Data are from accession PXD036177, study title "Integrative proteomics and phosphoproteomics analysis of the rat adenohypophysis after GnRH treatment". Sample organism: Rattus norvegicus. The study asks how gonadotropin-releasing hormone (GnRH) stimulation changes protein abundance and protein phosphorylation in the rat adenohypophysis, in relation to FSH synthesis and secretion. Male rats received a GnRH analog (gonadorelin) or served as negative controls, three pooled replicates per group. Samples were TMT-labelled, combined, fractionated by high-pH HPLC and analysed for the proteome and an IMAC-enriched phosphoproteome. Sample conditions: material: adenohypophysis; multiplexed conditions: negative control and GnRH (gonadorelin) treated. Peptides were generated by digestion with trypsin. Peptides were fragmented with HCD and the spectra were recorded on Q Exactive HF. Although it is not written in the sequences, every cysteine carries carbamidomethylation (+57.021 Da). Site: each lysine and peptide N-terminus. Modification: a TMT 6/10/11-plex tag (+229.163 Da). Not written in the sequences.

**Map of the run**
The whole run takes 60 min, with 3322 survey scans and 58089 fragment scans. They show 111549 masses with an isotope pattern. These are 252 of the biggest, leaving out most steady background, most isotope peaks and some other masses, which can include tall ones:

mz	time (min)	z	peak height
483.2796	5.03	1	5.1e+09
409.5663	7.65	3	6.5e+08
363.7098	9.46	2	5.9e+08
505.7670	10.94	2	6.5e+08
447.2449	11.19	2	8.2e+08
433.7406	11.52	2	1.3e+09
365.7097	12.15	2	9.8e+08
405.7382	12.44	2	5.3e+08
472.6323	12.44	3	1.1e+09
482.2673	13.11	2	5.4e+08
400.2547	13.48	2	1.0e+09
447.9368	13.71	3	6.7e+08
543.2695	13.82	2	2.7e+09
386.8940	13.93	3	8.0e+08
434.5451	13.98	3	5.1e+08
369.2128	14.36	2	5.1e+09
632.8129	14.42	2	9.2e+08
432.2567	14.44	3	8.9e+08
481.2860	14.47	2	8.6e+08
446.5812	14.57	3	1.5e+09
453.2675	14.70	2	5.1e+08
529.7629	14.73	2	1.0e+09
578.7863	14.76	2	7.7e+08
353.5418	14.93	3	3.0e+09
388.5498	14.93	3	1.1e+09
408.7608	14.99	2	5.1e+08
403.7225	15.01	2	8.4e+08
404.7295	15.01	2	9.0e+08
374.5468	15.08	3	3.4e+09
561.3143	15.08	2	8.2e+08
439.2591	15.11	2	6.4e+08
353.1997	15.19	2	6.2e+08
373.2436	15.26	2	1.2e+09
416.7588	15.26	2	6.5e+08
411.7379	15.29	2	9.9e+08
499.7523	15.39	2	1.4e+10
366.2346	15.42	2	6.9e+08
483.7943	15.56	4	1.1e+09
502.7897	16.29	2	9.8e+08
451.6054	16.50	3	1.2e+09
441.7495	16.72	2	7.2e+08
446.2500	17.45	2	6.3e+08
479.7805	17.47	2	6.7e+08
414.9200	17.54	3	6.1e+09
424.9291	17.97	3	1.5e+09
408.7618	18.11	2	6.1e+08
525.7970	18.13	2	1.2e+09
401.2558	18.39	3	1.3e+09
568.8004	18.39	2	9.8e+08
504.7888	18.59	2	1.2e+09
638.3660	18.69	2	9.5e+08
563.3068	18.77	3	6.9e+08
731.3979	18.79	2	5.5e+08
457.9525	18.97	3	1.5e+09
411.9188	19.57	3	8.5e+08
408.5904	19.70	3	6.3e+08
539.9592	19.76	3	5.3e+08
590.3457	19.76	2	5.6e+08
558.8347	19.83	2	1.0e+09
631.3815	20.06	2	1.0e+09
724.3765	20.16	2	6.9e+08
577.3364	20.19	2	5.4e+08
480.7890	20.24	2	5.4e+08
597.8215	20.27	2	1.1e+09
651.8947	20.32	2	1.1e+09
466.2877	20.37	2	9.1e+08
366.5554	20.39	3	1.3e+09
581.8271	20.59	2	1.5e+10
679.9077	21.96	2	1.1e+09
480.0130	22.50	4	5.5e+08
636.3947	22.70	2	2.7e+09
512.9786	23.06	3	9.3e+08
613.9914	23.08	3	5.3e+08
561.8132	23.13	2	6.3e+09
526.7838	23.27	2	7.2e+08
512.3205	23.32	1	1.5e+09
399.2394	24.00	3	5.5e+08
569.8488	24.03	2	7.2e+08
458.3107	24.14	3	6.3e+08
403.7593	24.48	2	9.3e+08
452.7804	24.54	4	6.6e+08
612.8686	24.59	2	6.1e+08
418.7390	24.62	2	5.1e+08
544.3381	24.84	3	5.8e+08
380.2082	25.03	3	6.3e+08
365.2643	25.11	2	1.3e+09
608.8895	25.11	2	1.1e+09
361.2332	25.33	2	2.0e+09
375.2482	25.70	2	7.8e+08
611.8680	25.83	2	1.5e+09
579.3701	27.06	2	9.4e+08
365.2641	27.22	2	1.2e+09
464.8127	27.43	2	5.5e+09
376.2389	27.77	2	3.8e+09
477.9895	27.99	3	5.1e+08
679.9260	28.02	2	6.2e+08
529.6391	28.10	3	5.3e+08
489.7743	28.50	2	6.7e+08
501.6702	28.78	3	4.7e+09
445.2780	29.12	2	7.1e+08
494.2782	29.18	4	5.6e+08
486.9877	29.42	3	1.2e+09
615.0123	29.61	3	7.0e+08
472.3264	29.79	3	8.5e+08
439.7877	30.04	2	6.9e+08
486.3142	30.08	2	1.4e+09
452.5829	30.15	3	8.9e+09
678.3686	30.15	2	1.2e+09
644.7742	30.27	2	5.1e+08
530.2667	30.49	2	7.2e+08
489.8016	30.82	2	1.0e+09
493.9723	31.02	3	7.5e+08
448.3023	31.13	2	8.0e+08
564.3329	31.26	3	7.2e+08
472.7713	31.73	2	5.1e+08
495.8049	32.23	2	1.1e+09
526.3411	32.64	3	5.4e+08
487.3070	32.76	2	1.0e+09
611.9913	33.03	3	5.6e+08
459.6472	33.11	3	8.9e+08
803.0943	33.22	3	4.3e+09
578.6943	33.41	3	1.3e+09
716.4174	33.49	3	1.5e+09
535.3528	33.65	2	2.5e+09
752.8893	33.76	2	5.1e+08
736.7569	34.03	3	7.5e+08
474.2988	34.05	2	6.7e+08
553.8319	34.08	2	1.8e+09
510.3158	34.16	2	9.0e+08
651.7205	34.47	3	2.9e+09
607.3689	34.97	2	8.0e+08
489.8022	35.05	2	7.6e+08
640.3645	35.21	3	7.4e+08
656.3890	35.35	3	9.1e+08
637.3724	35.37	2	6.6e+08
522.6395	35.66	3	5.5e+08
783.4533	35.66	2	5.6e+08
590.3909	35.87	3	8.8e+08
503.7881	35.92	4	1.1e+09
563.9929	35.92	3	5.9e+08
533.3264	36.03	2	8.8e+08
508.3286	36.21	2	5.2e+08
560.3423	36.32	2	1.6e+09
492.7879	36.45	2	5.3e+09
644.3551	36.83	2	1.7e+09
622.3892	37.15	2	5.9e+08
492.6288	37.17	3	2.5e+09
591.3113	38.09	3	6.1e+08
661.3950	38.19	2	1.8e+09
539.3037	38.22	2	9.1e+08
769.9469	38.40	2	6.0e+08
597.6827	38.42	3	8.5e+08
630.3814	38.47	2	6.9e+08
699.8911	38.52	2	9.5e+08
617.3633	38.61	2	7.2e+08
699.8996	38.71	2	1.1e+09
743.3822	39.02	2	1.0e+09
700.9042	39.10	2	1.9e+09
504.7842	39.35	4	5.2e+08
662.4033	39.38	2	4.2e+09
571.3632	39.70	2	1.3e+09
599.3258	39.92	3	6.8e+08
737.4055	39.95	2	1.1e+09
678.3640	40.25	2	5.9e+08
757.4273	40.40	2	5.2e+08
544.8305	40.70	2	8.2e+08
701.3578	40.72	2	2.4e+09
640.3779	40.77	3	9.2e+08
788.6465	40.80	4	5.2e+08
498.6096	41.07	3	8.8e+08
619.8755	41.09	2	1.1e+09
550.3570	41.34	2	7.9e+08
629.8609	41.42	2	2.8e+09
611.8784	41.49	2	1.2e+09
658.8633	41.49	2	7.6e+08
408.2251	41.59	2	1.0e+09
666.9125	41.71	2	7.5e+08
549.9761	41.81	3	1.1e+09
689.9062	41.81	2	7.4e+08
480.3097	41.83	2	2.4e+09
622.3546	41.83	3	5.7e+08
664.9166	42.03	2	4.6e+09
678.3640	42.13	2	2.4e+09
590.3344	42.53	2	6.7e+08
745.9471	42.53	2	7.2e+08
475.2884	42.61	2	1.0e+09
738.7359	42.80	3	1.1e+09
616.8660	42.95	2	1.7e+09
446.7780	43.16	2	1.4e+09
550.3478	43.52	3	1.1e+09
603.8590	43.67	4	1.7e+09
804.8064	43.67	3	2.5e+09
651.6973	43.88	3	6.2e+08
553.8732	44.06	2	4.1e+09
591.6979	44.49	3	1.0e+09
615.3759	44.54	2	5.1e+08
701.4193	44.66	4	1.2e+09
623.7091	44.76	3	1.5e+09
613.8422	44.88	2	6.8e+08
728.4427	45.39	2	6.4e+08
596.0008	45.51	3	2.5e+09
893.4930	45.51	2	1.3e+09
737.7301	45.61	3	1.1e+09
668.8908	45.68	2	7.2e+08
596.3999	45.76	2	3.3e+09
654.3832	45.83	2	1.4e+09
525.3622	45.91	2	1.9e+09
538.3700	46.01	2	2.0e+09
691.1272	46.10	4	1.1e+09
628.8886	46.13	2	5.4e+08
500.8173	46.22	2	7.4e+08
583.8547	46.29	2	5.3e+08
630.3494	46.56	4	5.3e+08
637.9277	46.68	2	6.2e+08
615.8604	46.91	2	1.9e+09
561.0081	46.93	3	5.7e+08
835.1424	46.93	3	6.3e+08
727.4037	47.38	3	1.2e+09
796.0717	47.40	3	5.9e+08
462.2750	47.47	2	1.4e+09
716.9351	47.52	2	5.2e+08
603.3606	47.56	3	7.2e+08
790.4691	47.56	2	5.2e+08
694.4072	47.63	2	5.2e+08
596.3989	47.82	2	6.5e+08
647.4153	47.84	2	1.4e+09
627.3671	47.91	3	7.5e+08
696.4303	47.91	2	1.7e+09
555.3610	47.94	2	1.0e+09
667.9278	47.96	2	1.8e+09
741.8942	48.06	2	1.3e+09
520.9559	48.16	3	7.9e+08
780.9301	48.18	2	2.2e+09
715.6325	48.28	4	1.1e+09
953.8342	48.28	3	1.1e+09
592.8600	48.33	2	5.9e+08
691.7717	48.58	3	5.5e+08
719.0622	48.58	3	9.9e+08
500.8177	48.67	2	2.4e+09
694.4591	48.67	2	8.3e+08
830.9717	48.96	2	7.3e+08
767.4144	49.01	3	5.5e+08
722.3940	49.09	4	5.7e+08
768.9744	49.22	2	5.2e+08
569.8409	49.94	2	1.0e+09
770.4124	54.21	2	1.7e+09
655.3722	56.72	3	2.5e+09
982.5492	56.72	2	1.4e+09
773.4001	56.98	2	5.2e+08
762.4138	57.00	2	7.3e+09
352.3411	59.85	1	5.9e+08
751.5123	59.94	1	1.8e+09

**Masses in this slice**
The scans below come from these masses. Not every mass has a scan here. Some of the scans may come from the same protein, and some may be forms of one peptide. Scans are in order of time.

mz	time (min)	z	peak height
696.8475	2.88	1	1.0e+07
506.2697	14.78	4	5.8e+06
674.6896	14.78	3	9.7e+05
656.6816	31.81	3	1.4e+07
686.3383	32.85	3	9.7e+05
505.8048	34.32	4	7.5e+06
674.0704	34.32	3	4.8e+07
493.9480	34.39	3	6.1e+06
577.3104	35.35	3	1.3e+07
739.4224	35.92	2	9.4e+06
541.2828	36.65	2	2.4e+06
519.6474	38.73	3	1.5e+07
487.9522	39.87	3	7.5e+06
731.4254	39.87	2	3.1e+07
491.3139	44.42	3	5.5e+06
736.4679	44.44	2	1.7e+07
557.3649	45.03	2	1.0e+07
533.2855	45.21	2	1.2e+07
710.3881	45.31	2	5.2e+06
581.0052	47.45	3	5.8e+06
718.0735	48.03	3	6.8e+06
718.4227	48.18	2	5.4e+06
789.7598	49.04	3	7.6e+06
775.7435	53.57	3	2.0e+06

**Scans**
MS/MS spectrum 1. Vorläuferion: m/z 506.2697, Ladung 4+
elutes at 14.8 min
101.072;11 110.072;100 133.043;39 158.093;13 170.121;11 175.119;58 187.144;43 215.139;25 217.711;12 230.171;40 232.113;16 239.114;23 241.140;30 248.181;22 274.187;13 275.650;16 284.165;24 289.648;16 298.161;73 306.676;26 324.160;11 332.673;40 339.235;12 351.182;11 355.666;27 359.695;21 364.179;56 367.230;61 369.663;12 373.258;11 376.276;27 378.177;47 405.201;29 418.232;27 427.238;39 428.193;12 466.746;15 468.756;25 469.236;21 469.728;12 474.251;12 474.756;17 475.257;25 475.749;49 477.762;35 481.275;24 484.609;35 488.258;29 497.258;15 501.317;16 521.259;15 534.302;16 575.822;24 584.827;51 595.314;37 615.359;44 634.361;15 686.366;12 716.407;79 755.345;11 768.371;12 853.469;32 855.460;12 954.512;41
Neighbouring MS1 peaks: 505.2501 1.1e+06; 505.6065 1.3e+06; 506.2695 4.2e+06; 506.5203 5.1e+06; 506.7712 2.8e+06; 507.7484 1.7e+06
Sequence: HNNCVTLTHTNQVVR
Posterior probability: 0.99
From: von Willebrand factor A domain-containing protein 8 (Vwa8, A0A0G2K3W1)
Marked peaks:
  175.119 y1 +R
  274.187 y2 +V
  373.258 y3 +V
  501.317 y4 +Q
  615.359 y5 +N
  716.407 y6 +T
  853.469 y7 +H
  427.238 y7++
  954.512 y8 +T
  477.762 y8++
  534.302 y9++ +L
  584.827 y10++ +T
  634.361 y11++ +V
  367.230 b1 +H
  481.275 b2 +N
  241.140 b2++
  595.314 b3 +N
  298.161 b3++
  755.345 b4 +C
  378.177 b4++
  158.093 y1-NH3
  418.232 y7-H2O++
  468.756 y8-H2O++
  575.822 y10-H2O++
  289.648 b3-NH3++
  369.663 b4-NH3++
  469.236 b6-H2O++
  469.728 b6-NH3++
  339.235 a1
  187.144 internal-TL-CO
  215.139 internal-TL
  239.114 internal-TH
  101.072 imm Q
  110.072 imm H
  133.043 imm C(cam)
  230.171 intact tag

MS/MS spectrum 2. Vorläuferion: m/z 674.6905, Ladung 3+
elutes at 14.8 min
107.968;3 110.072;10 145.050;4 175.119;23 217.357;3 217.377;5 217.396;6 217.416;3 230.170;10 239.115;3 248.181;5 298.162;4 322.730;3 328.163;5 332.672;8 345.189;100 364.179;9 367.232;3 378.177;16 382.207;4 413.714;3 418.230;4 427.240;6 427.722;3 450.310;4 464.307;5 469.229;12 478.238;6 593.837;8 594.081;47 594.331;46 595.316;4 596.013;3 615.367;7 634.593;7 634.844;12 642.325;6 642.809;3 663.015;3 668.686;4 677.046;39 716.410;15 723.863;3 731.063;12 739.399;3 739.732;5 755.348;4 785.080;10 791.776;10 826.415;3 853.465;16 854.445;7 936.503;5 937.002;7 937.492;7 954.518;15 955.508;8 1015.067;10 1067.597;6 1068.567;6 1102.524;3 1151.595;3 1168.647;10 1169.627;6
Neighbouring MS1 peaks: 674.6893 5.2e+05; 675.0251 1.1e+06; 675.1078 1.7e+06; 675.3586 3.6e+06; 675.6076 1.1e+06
The same neutral mass as scan 1, at another charge and at about the same time. Recurring here: scan 1's b4, b4++, y1, y5, y6, y7, y7++ and y8.
Sequence: HNNCVTLTHTNQVVR
Posterior probability: 0.99
From: von Willebrand factor A domain-containing protein 8 (Vwa8, A0A0G2K3W1)
Marked peaks:
  175.119 y1 +R
  615.367 y5
  716.410 y6 +T
  853.465 y7 +H
  427.240 y7++
  954.518 y8 +T
  1067.597 y9 +L
  1168.647 y10 +T
  367.232 b1 +H
  595.316 b3 +NN
  298.162 b3++
  755.348 b4 +C
  378.177 b4++
  478.238 b6++ +VT
  418.230 y7-H2O++
  936.503 y8-H2O
  937.492 y8-NH3
  469.229 b6-H2O++
  1151.595 b8-H2O
  668.686 parent-H2O+++
  110.072 imm H
  230.170 intact tag

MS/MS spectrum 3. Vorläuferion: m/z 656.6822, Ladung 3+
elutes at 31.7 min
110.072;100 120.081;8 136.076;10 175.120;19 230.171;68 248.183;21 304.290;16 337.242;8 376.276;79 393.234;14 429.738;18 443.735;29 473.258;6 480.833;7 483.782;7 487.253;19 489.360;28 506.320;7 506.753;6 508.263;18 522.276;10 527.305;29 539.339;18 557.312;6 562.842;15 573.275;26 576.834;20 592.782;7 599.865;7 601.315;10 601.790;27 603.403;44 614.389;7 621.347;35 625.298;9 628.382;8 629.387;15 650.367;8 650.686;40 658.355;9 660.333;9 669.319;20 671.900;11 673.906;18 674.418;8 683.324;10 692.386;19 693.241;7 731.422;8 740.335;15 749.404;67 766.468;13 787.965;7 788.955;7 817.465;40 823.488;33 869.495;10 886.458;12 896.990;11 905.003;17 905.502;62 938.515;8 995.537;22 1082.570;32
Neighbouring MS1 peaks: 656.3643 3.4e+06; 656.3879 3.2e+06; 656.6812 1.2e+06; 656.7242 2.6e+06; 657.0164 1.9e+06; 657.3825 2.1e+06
Sequence: YDIAGHSGDGYNIK
Posterior probability: 0.99
From: von Willebrand factor A domain-containing protein 8 (Vwa8, A0A0G2K3W1)
Marked peaks:
  376.276 y1 +K
  489.360 y2 +I
  603.403 y3 +N
  766.468 y4 +Y
  823.488 y5 +G
  938.515 y6 +D
  995.537 y7 +G
  1082.570 y8 +S
  393.234 b1 +Y
  508.263 b2 +D
  621.347 b3 +I
  692.386 b4 +A
  749.404 b5 +G
  886.458 b6 +H
  443.735 b6++
  487.253 b7++ +S
  573.275 b9++ +GD
  601.790 b10++ +G
  683.324 b11++ +Y
  740.335 b12++ +N
  601.315 y9-H2O++
  506.753 b8-H2O++
  592.782 b10-H2O++
  110.072 imm H
  136.076 imm Y
  230.171 intact tag

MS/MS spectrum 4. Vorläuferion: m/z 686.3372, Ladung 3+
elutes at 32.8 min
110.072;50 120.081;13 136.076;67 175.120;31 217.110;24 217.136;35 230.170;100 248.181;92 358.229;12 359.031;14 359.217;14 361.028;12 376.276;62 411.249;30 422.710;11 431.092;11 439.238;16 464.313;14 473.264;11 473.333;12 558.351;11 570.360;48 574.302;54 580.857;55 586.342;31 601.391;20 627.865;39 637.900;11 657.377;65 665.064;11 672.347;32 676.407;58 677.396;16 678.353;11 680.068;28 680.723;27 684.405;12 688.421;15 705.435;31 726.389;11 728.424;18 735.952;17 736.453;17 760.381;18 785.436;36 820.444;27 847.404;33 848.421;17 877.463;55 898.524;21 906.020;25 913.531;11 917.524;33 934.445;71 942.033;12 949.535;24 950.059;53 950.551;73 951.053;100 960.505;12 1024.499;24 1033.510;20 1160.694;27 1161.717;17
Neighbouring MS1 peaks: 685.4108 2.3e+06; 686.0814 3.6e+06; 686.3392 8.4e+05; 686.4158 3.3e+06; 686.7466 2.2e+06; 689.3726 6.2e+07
Sequence: IGEGAYGM[Oxidation]VSSAYDHVR
Posterior probability: 0.99
From: Mitogen-activated protein kinase 3 (Mapk3, P21708)
Marked peaks:
  175.120 y1 +R
  411.249 y3 +HV
  760.381 y6 +AYD
  847.404 y7 +S
  934.445 y8 +S
  1033.510 y9 +V
  586.342 b4
  657.377 b5 +A
  820.444 b6 +Y
  877.463 b7 +G
  1024.499 b8 +M[Oxidation]
  960.505 b8-CH4SO
  558.351 a4
  110.072 imm H
  136.076 imm Y
  230.170 intact tag

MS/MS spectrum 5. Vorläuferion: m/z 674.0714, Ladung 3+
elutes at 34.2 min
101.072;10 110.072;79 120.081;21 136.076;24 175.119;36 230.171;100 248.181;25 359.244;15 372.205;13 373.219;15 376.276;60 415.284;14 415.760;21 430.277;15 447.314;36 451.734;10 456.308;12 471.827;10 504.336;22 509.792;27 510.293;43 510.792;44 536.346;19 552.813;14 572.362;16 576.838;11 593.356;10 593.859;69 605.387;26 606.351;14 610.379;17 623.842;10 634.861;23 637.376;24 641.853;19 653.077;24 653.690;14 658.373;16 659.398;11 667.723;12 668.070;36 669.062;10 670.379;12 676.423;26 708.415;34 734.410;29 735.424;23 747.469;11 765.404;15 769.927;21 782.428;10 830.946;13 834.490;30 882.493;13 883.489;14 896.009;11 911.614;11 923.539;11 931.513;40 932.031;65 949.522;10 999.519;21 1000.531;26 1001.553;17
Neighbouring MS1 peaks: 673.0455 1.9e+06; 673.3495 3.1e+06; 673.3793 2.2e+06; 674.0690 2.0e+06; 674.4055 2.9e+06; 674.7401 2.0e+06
Sequence: LKELEDSAATQK
Posterior probability: 0.99
From: Monoacylglycerol lipase ABHD6 (Abhd6, Q5XI64)
Marked peaks:
  376.276 y1 +K
  504.336 y2 +Q
  605.387 y3 +T
  676.423 y4 +A
  747.469 y5 +A
  834.490 y6 +S
  949.522 y7 +D
  415.284 b3++ +LKE
  471.827 b4++ +L
  536.346 b5++ +E
  593.859 b6++ +D
  637.376 b7++ +S
  708.415 b9++ +AA
  659.398 y4-NH3
  931.513 y7-H2O
  668.070 parent-H2O+++
  101.072 imm Q
  230.171 intact tag

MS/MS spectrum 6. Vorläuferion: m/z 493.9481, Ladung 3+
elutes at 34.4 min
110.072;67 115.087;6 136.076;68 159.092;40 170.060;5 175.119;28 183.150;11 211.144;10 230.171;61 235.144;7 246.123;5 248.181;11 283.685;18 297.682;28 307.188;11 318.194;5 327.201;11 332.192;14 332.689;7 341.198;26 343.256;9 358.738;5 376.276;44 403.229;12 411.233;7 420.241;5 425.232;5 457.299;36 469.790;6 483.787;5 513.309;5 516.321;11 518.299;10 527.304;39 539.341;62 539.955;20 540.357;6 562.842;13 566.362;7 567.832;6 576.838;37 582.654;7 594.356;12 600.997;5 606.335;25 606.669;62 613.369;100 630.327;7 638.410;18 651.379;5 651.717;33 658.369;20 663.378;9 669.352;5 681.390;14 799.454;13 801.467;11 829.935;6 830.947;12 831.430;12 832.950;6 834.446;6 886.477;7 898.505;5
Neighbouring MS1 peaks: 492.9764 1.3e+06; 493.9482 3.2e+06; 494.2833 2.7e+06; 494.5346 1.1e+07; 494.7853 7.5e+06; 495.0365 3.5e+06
Sequence: LNHSWPIVER
Posterior probability: 0.99
From: Splicing factor, arginine/serine-rich 14 (Predicted) (Sugp2, A6KA71)
Marked peaks:
  175.119 y1 +R
  403.229 y3 +VE
  516.321 y4 +I
  613.369 y5 +P
  307.188 y5++
  799.454 y6 +W
  886.477 y7 +S
  343.256 b1 +L
  457.299 b2 +N
  594.356 b3 +H
  297.682 b3++
  681.390 b4 +S
  341.198 b4++
  663.378 b4-H2O
  332.192 b4-H2O++
  332.689 b4-NH3++
  425.232 b5-H2O++
  566.362 a3
  110.072 imm H
  159.092 imm W
  230.171 intact tag

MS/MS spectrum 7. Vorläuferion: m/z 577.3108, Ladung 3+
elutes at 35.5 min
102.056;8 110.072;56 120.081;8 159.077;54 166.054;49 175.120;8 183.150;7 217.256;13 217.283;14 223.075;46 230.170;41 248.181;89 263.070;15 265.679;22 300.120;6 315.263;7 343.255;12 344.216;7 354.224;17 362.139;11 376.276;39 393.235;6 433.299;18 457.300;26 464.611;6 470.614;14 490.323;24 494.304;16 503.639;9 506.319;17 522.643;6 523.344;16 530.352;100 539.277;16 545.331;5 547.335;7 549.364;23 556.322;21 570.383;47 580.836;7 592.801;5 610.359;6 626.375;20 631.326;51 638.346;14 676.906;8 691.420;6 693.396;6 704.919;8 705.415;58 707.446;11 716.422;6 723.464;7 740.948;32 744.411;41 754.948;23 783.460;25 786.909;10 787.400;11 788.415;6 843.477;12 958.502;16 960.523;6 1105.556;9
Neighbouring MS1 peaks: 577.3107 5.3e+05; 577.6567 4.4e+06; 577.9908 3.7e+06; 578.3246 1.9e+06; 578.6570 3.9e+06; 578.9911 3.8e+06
Sequence: none found

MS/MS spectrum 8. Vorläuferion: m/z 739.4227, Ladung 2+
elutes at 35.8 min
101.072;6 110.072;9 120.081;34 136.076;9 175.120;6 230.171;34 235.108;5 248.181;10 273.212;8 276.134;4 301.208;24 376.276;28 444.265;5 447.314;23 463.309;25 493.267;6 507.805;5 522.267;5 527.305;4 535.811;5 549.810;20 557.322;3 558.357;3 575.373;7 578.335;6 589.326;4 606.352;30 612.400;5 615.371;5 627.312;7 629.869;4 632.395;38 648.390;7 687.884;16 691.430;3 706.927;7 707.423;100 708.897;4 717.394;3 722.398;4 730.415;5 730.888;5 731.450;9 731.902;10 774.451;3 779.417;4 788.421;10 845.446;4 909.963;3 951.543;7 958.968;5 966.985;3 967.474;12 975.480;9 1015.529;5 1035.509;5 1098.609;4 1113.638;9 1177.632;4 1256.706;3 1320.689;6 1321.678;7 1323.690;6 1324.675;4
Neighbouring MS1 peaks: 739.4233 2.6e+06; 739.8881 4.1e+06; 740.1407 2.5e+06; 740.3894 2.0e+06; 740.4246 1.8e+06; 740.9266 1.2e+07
Sequence: APEIM[Oxidation]LN[Deamidated]SK
Posterior probability: 0.99
From: Mitogen-activated protein kinase 3 (Mapk3, P21708) (or a close relative)
Marked peaks:
  376.276 y1 +K
  463.309 y2 +S
  578.335 y3 +N[Deamidated]
  691.430 y4 +L
  951.543 y6 +IM[Oxidation]
  1177.632 y8 +PE
  589.326 y8++
  301.208 b1 +A
  527.305 b3 +PE
  1015.529 b7
  1113.638 y8-CH4SO
  557.322 y8-CH4SO++
  273.212 a1
  707.423 parent-CH4SO++
  730.415 parent-H2O++
  230.171 intact tag

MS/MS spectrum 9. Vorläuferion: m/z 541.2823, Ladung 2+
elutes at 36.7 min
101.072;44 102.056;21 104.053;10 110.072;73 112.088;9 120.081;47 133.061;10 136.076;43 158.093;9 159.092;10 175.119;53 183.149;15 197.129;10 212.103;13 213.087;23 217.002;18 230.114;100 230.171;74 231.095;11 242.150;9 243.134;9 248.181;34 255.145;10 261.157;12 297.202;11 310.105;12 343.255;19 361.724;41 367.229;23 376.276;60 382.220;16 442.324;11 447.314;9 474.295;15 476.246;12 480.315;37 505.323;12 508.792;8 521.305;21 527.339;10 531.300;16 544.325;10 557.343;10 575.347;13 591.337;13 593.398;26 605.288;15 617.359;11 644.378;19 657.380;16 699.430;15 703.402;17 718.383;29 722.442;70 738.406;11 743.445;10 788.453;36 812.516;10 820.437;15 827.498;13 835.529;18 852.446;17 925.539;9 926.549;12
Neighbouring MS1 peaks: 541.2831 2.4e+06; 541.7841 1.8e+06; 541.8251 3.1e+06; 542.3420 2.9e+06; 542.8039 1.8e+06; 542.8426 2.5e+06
Sequence: M[Oxidation]LTFNPN
Posterior probability: 0.95
From: Mitogen-activated protein kinase 3 (Mapk3, P21708)
Marked peaks:
  133.061 y1 +N
  230.114 y2 +P
  591.337 b3 +M[Oxidation]LT
  738.406 b4 +F
  852.446 b5 +N
  212.103 y2-H2O
  213.087 y2-NH3
  527.339 b3-CH4SO
  788.453 b5-CH4SO
  104.053 imm M
  120.081 imm F
  230.171 intact tag

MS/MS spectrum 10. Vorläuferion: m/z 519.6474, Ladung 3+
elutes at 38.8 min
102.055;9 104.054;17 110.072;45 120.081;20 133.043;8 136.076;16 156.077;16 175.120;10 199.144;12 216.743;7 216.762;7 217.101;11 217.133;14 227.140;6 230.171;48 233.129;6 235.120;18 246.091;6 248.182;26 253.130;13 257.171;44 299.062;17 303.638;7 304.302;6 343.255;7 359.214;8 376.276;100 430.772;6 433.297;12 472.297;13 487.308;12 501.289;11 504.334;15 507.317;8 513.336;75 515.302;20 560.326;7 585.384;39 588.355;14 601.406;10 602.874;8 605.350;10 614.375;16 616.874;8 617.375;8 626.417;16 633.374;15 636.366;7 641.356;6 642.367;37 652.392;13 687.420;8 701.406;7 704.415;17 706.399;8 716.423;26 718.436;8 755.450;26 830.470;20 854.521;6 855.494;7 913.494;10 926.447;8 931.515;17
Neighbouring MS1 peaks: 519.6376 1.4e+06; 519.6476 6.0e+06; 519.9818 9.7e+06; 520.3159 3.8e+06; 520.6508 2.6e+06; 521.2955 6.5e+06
Sequence: EILMNTLHK
Posterior probability: 0.99
From: von Willebrand factor A domain-containing protein 8 (Vwa8, A0A0G2K3W1)
Marked peaks:
  376.276 y1 +K
  513.336 y2 +H
  257.171 y2++
  626.417 y3 +L
  359.214 b1 +E
  472.297 b2 +I
  585.384 b3 +L
  716.423 b4 +M
  830.470 b5 +N
  931.515 b6 +T
  913.494 b6-H2O
  246.091 internal-MN
  102.055 imm E
  104.054 imm M
  110.072 imm H
  230.171 intact tag

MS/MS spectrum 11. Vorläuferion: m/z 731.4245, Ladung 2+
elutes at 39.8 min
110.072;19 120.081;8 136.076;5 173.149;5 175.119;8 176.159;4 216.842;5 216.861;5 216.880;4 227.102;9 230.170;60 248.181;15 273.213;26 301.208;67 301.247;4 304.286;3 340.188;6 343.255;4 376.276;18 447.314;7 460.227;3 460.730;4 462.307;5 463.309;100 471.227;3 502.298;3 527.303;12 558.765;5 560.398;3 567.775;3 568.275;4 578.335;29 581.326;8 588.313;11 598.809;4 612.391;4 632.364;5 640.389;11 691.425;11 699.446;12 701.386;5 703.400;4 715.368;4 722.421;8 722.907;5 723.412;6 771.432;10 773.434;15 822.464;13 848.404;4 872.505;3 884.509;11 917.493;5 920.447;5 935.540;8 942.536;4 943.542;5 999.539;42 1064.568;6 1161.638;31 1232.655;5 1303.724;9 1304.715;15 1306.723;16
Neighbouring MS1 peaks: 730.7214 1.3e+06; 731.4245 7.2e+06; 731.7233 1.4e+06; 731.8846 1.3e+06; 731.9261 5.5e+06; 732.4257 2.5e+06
Relative to scan 8, this peptide measures about 16.00 Da lighter. Shared peaks include scan 8's b1, b3, y1, y2, y3 and y4. Shifted by that mass, divided by the ion's charge: that scan's b7 to 999.539, y6 to 935.540, y8 to 1161.638, y8++ to 581.326.
Sequence: APEIMLN[Deamidated]SK
Posterior probability: 0.99
From: Mitogen-activated protein kinase 3 (Mapk3, P21708) (or a close relative)
Marked peaks:
  376.276 y1 +K
  463.309 y2 +S
  578.335 y3 +N[Deamidated]
  691.425 y4 +L
  822.464 y5 +M
  935.540 y6 +I
  1161.638 y8 +PE
  581.326 y8++
  301.208 b1 +A
  527.303 b3 +PE
  640.389 b4 +I
  771.432 b5 +M
  884.509 b6 +L
  999.539 b7 +N[Deamidated]
  273.213 a1
  612.391 a4
  722.421 parent-H2O++
  722.907 parent-NH3++
  227.102 internal-PE
  340.188 internal-PEI
  471.227 internal-PEIM
  230.170 intact tag
  723.412 parent-NH3++ isotope

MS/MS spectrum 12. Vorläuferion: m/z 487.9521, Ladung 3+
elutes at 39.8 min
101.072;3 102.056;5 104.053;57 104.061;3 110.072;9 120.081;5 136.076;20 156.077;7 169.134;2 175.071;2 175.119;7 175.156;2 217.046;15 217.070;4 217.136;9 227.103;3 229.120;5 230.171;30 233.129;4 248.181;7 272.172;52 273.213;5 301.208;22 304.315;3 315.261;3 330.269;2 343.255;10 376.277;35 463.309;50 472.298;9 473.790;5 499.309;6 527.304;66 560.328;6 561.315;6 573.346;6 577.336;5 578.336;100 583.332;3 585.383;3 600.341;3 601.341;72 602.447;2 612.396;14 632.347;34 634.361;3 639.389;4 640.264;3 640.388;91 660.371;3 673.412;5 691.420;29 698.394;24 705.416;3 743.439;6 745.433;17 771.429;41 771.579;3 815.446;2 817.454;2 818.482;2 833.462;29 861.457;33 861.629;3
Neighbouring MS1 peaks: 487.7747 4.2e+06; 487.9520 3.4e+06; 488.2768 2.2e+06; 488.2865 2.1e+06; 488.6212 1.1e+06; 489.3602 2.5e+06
The same neutral mass as scan 11, in a different charge state and at about the same time. The peaks in common include scan 11's b1, b3, b4, b5, y1, y2, y3 and y4.
Sequence: APEIMLN[Deamidated]SK
Posterior probability: 0.99
From: Mitogen-activated protein kinase 3 (Mapk3, P21708) (or a close relative)
Marked peaks:
  376.277 y1 +K
  463.309 y2 +S
  578.336 y3 +N[Deamidated]
  691.420 y4 +L
  301.208 b1 +A
  527.304 b3 +PE
  640.388 b4 +I
  771.429 b5 +M
  560.328 y3-H2O
  673.412 y4-H2O
  273.213 a1
  499.309 a3
  612.396 a4
  743.439 a5
  227.103 internal-PE
  229.120 internal-LN[Deamidated]
  102.056 imm E
  104.053 imm M
  230.171 intact tag

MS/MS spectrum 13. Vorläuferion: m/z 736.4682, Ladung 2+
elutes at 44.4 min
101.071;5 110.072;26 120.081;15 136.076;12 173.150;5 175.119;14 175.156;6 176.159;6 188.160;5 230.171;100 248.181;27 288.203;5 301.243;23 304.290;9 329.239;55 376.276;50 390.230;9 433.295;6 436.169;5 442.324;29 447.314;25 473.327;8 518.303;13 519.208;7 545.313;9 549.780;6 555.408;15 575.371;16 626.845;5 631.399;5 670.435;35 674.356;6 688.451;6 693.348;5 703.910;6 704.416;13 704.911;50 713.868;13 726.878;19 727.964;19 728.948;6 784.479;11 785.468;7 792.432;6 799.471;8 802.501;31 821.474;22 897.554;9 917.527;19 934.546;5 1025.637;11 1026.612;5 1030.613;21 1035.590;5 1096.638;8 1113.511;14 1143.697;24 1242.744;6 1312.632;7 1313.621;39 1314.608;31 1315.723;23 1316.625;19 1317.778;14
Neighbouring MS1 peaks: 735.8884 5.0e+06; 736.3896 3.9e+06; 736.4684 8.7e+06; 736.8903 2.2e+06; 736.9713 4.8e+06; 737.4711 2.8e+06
Sequence: VILDNLQAK
Posterior probability: 0.99
From: von Willebrand factor A domain-containing protein 8 (Vwa8, A0A0G2K3W1)
Marked peaks:
  376.276 y1 +K
  447.314 y2 +A
  575.371 y3 +Q
  688.451 y4 +L
  802.501 y5 +N
  917.527 y6 +D
  1030.613 y7 +L
  1143.697 y8 +I
  329.239 b1 +V
  442.324 b2 +I
  555.408 b3 +L
  670.435 b4 +D
  784.479 b5 +N
  897.554 b6 +L
  785.468 y5-NH3
  301.243 a1
  101.071 imm Q
  230.171 intact tag

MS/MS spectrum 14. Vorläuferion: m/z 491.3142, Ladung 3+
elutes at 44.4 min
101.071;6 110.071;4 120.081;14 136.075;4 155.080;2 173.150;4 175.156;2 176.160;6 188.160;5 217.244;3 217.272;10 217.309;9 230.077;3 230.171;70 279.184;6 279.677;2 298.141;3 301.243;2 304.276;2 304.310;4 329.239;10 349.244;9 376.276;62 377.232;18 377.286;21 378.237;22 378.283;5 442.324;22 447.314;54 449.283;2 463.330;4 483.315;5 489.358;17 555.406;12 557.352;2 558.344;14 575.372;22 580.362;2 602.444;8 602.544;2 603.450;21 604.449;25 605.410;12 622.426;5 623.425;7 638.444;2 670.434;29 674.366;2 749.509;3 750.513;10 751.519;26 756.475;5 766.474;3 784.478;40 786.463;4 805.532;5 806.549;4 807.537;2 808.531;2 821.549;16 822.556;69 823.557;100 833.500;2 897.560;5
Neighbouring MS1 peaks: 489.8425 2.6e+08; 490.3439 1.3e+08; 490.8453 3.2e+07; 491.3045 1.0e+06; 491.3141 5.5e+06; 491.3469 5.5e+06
Same neutral mass as scan 13, in a different charge state and at about the same time. Shared peaks include that scan's b2, b3, b4, b5, b6, y1, y2 and y3.
Sequence: VILDNLQAK
Posterior probability: 0.99
From: von Willebrand factor A domain-containing protein 8 (Vwa8, A0A0G2K3W1)
Marked peaks:
  376.276 y1 +K
  447.314 y2 +A
  575.372 y3 +Q
  329.239 b1 +V
  442.324 b2 +I
  555.406 b3 +L
  670.434 b4 +D
  784.478 b5 +N
  897.560 b6 +L
  558.344 y3-NH3
  279.677 y3-NH3++
  766.474 b5-H2O
  301.243 a1
  101.071 imm Q
  230.171 intact tag

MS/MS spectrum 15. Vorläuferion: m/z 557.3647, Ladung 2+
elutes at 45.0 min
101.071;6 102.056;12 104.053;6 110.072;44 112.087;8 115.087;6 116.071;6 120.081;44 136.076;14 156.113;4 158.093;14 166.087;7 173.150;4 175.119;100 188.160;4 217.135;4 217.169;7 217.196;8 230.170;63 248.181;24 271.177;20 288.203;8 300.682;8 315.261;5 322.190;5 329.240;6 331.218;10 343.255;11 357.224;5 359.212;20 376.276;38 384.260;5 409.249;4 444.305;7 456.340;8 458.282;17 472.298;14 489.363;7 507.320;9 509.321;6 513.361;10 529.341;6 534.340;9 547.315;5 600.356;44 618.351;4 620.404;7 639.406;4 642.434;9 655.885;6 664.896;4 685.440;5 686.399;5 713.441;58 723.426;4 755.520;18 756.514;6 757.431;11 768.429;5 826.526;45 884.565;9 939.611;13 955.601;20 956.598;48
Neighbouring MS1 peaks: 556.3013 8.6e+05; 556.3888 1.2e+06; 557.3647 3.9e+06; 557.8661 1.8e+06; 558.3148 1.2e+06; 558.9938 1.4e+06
Sequence: EIQILLR
Posterior probability: 0.99
From: Mitogen-activated protein kinase 3 (Mapk3, P21708)
Marked peaks:
  175.119 y1 +R
  288.203 y2 +L
  642.434 y5 +QIL
  755.520 y6 +I
  359.212 b1 +E
  472.298 b2 +I
  600.356 b3 +Q
  713.441 b4 +I
  826.526 b5 +L
  939.611 b6 +L
  158.093 y1-NH3
  271.177 y2-NH3
  384.260 y3-NH3
  331.218 a1
  444.305 a2
  101.071 imm Q
  102.056 imm E
  112.087 imm R-NH3
  230.170 intact tag

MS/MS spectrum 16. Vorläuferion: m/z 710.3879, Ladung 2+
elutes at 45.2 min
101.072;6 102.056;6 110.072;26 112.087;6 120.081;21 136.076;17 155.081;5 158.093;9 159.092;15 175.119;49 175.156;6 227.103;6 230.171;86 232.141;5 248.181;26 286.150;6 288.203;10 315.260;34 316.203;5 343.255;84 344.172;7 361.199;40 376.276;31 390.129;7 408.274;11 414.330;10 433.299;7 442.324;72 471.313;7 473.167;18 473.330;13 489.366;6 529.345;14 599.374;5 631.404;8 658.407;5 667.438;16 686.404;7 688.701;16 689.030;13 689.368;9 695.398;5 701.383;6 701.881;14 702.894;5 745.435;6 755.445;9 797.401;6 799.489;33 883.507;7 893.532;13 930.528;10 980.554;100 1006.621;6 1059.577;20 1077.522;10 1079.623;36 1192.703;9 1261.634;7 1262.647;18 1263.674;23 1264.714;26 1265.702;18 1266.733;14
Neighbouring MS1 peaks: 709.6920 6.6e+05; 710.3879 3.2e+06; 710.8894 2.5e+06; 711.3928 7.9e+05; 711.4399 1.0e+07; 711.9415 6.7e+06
Sequence: LQQSLMEWR
Posterior probability: 0.99
From: von Willebrand factor A domain-containing protein 8 (Vwa8, A0A0G2K3W1)
Marked peaks:
  175.119 y1 +R
  361.199 y2 +W
  1077.522 y8
  343.255 b1 +L
  471.313 b2 +Q
  599.374 b3 +Q
  686.404 b4 +S
  799.489 b5 +L
  930.528 b6 +M
  1059.577 b7 +E
  158.093 y1-NH3
  344.172 y2-NH3
  315.260 a1
  658.407 a4
  701.383 parent-H2O++
  101.072 imm Q
  102.056 imm E
  112.087 imm R-NH3
  159.092 imm W
  230.171 intact tag

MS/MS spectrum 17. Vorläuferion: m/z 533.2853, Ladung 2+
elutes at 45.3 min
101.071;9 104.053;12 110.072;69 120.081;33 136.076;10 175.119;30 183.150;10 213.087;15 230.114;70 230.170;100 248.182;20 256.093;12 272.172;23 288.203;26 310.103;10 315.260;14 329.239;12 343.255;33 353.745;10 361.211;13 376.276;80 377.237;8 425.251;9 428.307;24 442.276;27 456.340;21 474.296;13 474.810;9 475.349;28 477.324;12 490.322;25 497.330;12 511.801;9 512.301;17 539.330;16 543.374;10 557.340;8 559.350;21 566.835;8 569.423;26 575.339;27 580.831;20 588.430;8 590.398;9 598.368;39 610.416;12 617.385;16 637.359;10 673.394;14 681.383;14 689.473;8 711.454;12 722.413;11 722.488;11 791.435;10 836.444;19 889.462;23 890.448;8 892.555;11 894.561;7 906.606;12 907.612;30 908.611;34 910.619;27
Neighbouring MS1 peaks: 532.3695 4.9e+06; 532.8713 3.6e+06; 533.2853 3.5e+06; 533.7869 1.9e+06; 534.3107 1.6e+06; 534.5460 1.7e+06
Compared with scan 9, the neutral mass is about 15.99 Da lighter. Recurring here: scan 9's y2. Shifted by that mass: that scan's b3 to 575.339, b4 to 722.413, b5 to 836.444.
Sequence: MLTFNPN
Posterior probability: 0.95
From: Mitogen-activated protein kinase 3 (Mapk3, P21708)
Marked peaks:
  230.114 y2 +PN
  361.211 b1 +M
  474.296 b2 +L
  575.339 b3 +T
  722.413 b4 +F
  836.444 b5 +N
  213.087 y2-NH3
  104.053 imm M
  120.081 imm F
  230.170 intact tag

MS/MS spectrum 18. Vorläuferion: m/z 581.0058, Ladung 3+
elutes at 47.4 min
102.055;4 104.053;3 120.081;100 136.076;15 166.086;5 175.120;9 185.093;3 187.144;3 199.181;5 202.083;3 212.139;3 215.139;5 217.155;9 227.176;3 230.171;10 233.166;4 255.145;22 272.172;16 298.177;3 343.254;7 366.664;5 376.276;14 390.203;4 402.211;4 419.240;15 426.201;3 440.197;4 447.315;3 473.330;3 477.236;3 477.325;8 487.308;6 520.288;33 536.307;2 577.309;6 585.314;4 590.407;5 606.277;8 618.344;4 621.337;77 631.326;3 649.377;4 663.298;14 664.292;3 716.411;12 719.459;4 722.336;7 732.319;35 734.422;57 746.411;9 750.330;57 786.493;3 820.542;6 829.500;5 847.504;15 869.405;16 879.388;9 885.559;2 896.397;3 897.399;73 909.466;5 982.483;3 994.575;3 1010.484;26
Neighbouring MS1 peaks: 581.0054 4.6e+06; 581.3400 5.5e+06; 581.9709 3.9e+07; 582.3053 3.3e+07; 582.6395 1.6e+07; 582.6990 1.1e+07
Sequence: SVAMQYLELTK
Posterior probability: 0.90
From: von Willebrand factor A domain-containing protein 8 (Vwa8, A0A0G2K3W1)
Marked peaks:
  376.276 y1 +K
  477.325 y2 +T
  590.407 y3 +L
  719.459 y4 +E
  487.308 b3 +SVA
  618.344 b4 +M
  746.411 b5 +Q
  909.466 b6 +Y
  102.055 imm E
  104.053 imm M
  136.076 imm Y
  230.171 intact tag

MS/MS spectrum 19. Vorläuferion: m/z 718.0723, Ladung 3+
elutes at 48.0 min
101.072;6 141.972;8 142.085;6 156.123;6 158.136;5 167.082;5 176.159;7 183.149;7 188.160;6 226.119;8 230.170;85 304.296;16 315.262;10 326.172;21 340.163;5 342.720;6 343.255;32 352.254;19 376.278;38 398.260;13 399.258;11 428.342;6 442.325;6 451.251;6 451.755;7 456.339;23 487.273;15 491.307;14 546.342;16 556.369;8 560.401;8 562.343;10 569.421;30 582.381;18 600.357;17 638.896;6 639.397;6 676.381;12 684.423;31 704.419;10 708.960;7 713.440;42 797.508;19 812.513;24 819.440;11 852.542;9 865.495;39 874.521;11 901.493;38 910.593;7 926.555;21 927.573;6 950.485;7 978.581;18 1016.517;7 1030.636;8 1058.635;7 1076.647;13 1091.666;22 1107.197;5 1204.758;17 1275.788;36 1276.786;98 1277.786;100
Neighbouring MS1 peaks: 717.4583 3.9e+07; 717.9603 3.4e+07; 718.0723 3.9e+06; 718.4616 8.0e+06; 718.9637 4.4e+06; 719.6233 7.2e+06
Sequence: AADLLVNPLDPQNADK
Posterior probability: 0.99
From: non-specific serine/threonine protein kinase (Srpk2, A0A8I6GM61)
Marked peaks:
  376.278 y1 +K
  491.307 y2 +D
  562.343 y3 +A
  676.381 y4 +N
  901.493 y6 +PQ
  451.251 y6++
  1016.517 y7 +D
  487.273 b3 +AAD
  600.357 b4 +L
  713.440 b5 +L
  812.513 b6 +V
  926.555 b7 +N
  326.172 internal-PLD
  340.163 internal-PQN
  101.072 imm Q
  230.170 intact tag
  451.755 y6++ isotope

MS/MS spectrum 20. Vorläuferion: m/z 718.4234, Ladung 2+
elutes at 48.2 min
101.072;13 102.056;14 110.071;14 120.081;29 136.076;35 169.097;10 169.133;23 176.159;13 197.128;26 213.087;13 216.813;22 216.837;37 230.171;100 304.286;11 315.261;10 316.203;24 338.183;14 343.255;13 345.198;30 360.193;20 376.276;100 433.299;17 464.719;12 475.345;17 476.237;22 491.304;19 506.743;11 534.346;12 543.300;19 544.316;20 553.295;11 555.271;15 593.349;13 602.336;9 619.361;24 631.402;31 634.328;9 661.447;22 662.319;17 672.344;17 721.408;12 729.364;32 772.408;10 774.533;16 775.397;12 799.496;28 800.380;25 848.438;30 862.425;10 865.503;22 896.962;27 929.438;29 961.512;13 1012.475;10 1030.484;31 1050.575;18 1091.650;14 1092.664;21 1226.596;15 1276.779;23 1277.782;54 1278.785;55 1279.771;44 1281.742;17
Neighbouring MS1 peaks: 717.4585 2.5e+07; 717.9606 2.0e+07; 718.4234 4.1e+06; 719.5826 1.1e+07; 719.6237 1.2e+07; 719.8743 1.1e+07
Sequence: DMWLSVVK
Posterior probability: 0.99
From: Monoacylglycerol lipase ABHD6 (Abhd6, Q5XI64)
Marked peaks:
  376.276 y1 +K
  475.345 y2 +V
  661.447 y4 +SV
  774.533 y5 +L
  1091.650 y7 +MW
  345.198 b1 +D
  476.237 b2 +M
  662.319 b3 +W
  775.397 b4 +L
  862.425 b5 +S
  961.512 b6 +V
  634.328 a3
  230.171 intact tag
Probably co-isolated: SPEEGAETPVYLALLPPGAEGPHGQFVQDK, 5+, precursor 719.18. Ions: y2 491.304, b3 543.300, y3 619.361, b4 672.344, b5 729.364, y5 865.503, b7 929.438, b8 1030.484, y7 1050.575

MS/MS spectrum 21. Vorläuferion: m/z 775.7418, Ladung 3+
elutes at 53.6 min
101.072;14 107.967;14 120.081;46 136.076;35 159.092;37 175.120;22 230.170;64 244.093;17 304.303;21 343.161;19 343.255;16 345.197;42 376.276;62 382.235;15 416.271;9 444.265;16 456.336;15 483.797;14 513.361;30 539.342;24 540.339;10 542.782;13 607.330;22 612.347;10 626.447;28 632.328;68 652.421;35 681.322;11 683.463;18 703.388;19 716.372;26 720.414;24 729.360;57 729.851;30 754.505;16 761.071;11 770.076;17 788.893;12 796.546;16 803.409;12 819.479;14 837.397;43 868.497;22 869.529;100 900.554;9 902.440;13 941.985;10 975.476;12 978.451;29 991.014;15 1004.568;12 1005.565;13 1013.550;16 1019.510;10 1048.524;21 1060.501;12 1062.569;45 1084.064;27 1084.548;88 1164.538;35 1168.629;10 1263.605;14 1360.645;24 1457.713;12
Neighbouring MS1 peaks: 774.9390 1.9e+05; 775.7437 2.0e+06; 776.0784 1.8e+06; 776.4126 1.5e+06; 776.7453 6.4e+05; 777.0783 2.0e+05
Sequence: no confident match

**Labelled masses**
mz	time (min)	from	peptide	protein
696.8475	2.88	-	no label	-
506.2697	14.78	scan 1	HNNCVTLTHTNQVVR	Vwa8
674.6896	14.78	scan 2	HNNCVTLTHTNQVVR	Vwa8
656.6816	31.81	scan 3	YDIAGHSGDGYNIK	Vwa8
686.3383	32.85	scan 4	IGEGAYGM[Oxidation]VSSAYDHVR	Mapk3
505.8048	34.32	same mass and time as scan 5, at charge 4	LKELEDSAATQK	Abhd6
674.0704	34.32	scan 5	LKELEDSAATQK	Abhd6
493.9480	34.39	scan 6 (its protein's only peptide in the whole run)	LNHSWPIVER	Sugp2 (rests on one peptide)
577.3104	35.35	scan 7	no label	-
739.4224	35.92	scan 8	APEIM[Oxidation]LN[Deamidated]SK	Mapk3 (or a close relative)
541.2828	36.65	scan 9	M[Oxidation]LTFNPN	Mapk3
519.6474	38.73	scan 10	EILMNTLHK	Vwa8
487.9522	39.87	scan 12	APEIMLN[Deamidated]SK	Mapk3 (or a close relative)
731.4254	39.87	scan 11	APEIMLN[Deamidated]SK	Mapk3 (or a close relative)
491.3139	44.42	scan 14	VILDNLQAK	Vwa8
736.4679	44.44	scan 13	VILDNLQAK	Vwa8
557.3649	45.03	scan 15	EIQILLR	Mapk3
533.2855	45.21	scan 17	MLTFNPN	Mapk3
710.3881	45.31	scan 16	LQQSLMEWR	Vwa8
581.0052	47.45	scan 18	SVAMQYLELTK	Vwa8
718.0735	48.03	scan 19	AADLLVNPLDPQNADK	Srpk2
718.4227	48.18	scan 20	DMWLSVVK	Abhd6
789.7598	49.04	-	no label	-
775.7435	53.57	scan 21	no label	-

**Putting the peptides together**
- Scans 1, 2, 3, 10, 13, 14, 16 and 18: 6 peptides of von Willebrand factor A domain-containing protein 8 (Vwa8, A0A0G2K3W1). These scans cover residues 117-127, 1013-1021, 1412-1426, 1517-1525, 1656-1664 and 1758-1771 of its 1905 residues.
- Scans 4, 8, 9, 11, 12, 15 and 17: 4 peptides of Mitogen-activated protein kinase 3 (Mapk3, P21708). These scans cover residues 49-65, 89-95, 213-221 and 311-317 of its 380 residues. 1 of the peptides could also come from a close relative.
- Scans 5 and 20: 2 peptides of Monoacylglycerol lipase ABHD6 (Abhd6, Q5XI64). These scans cover residues 85-92 and 188-199 of its 337 residues.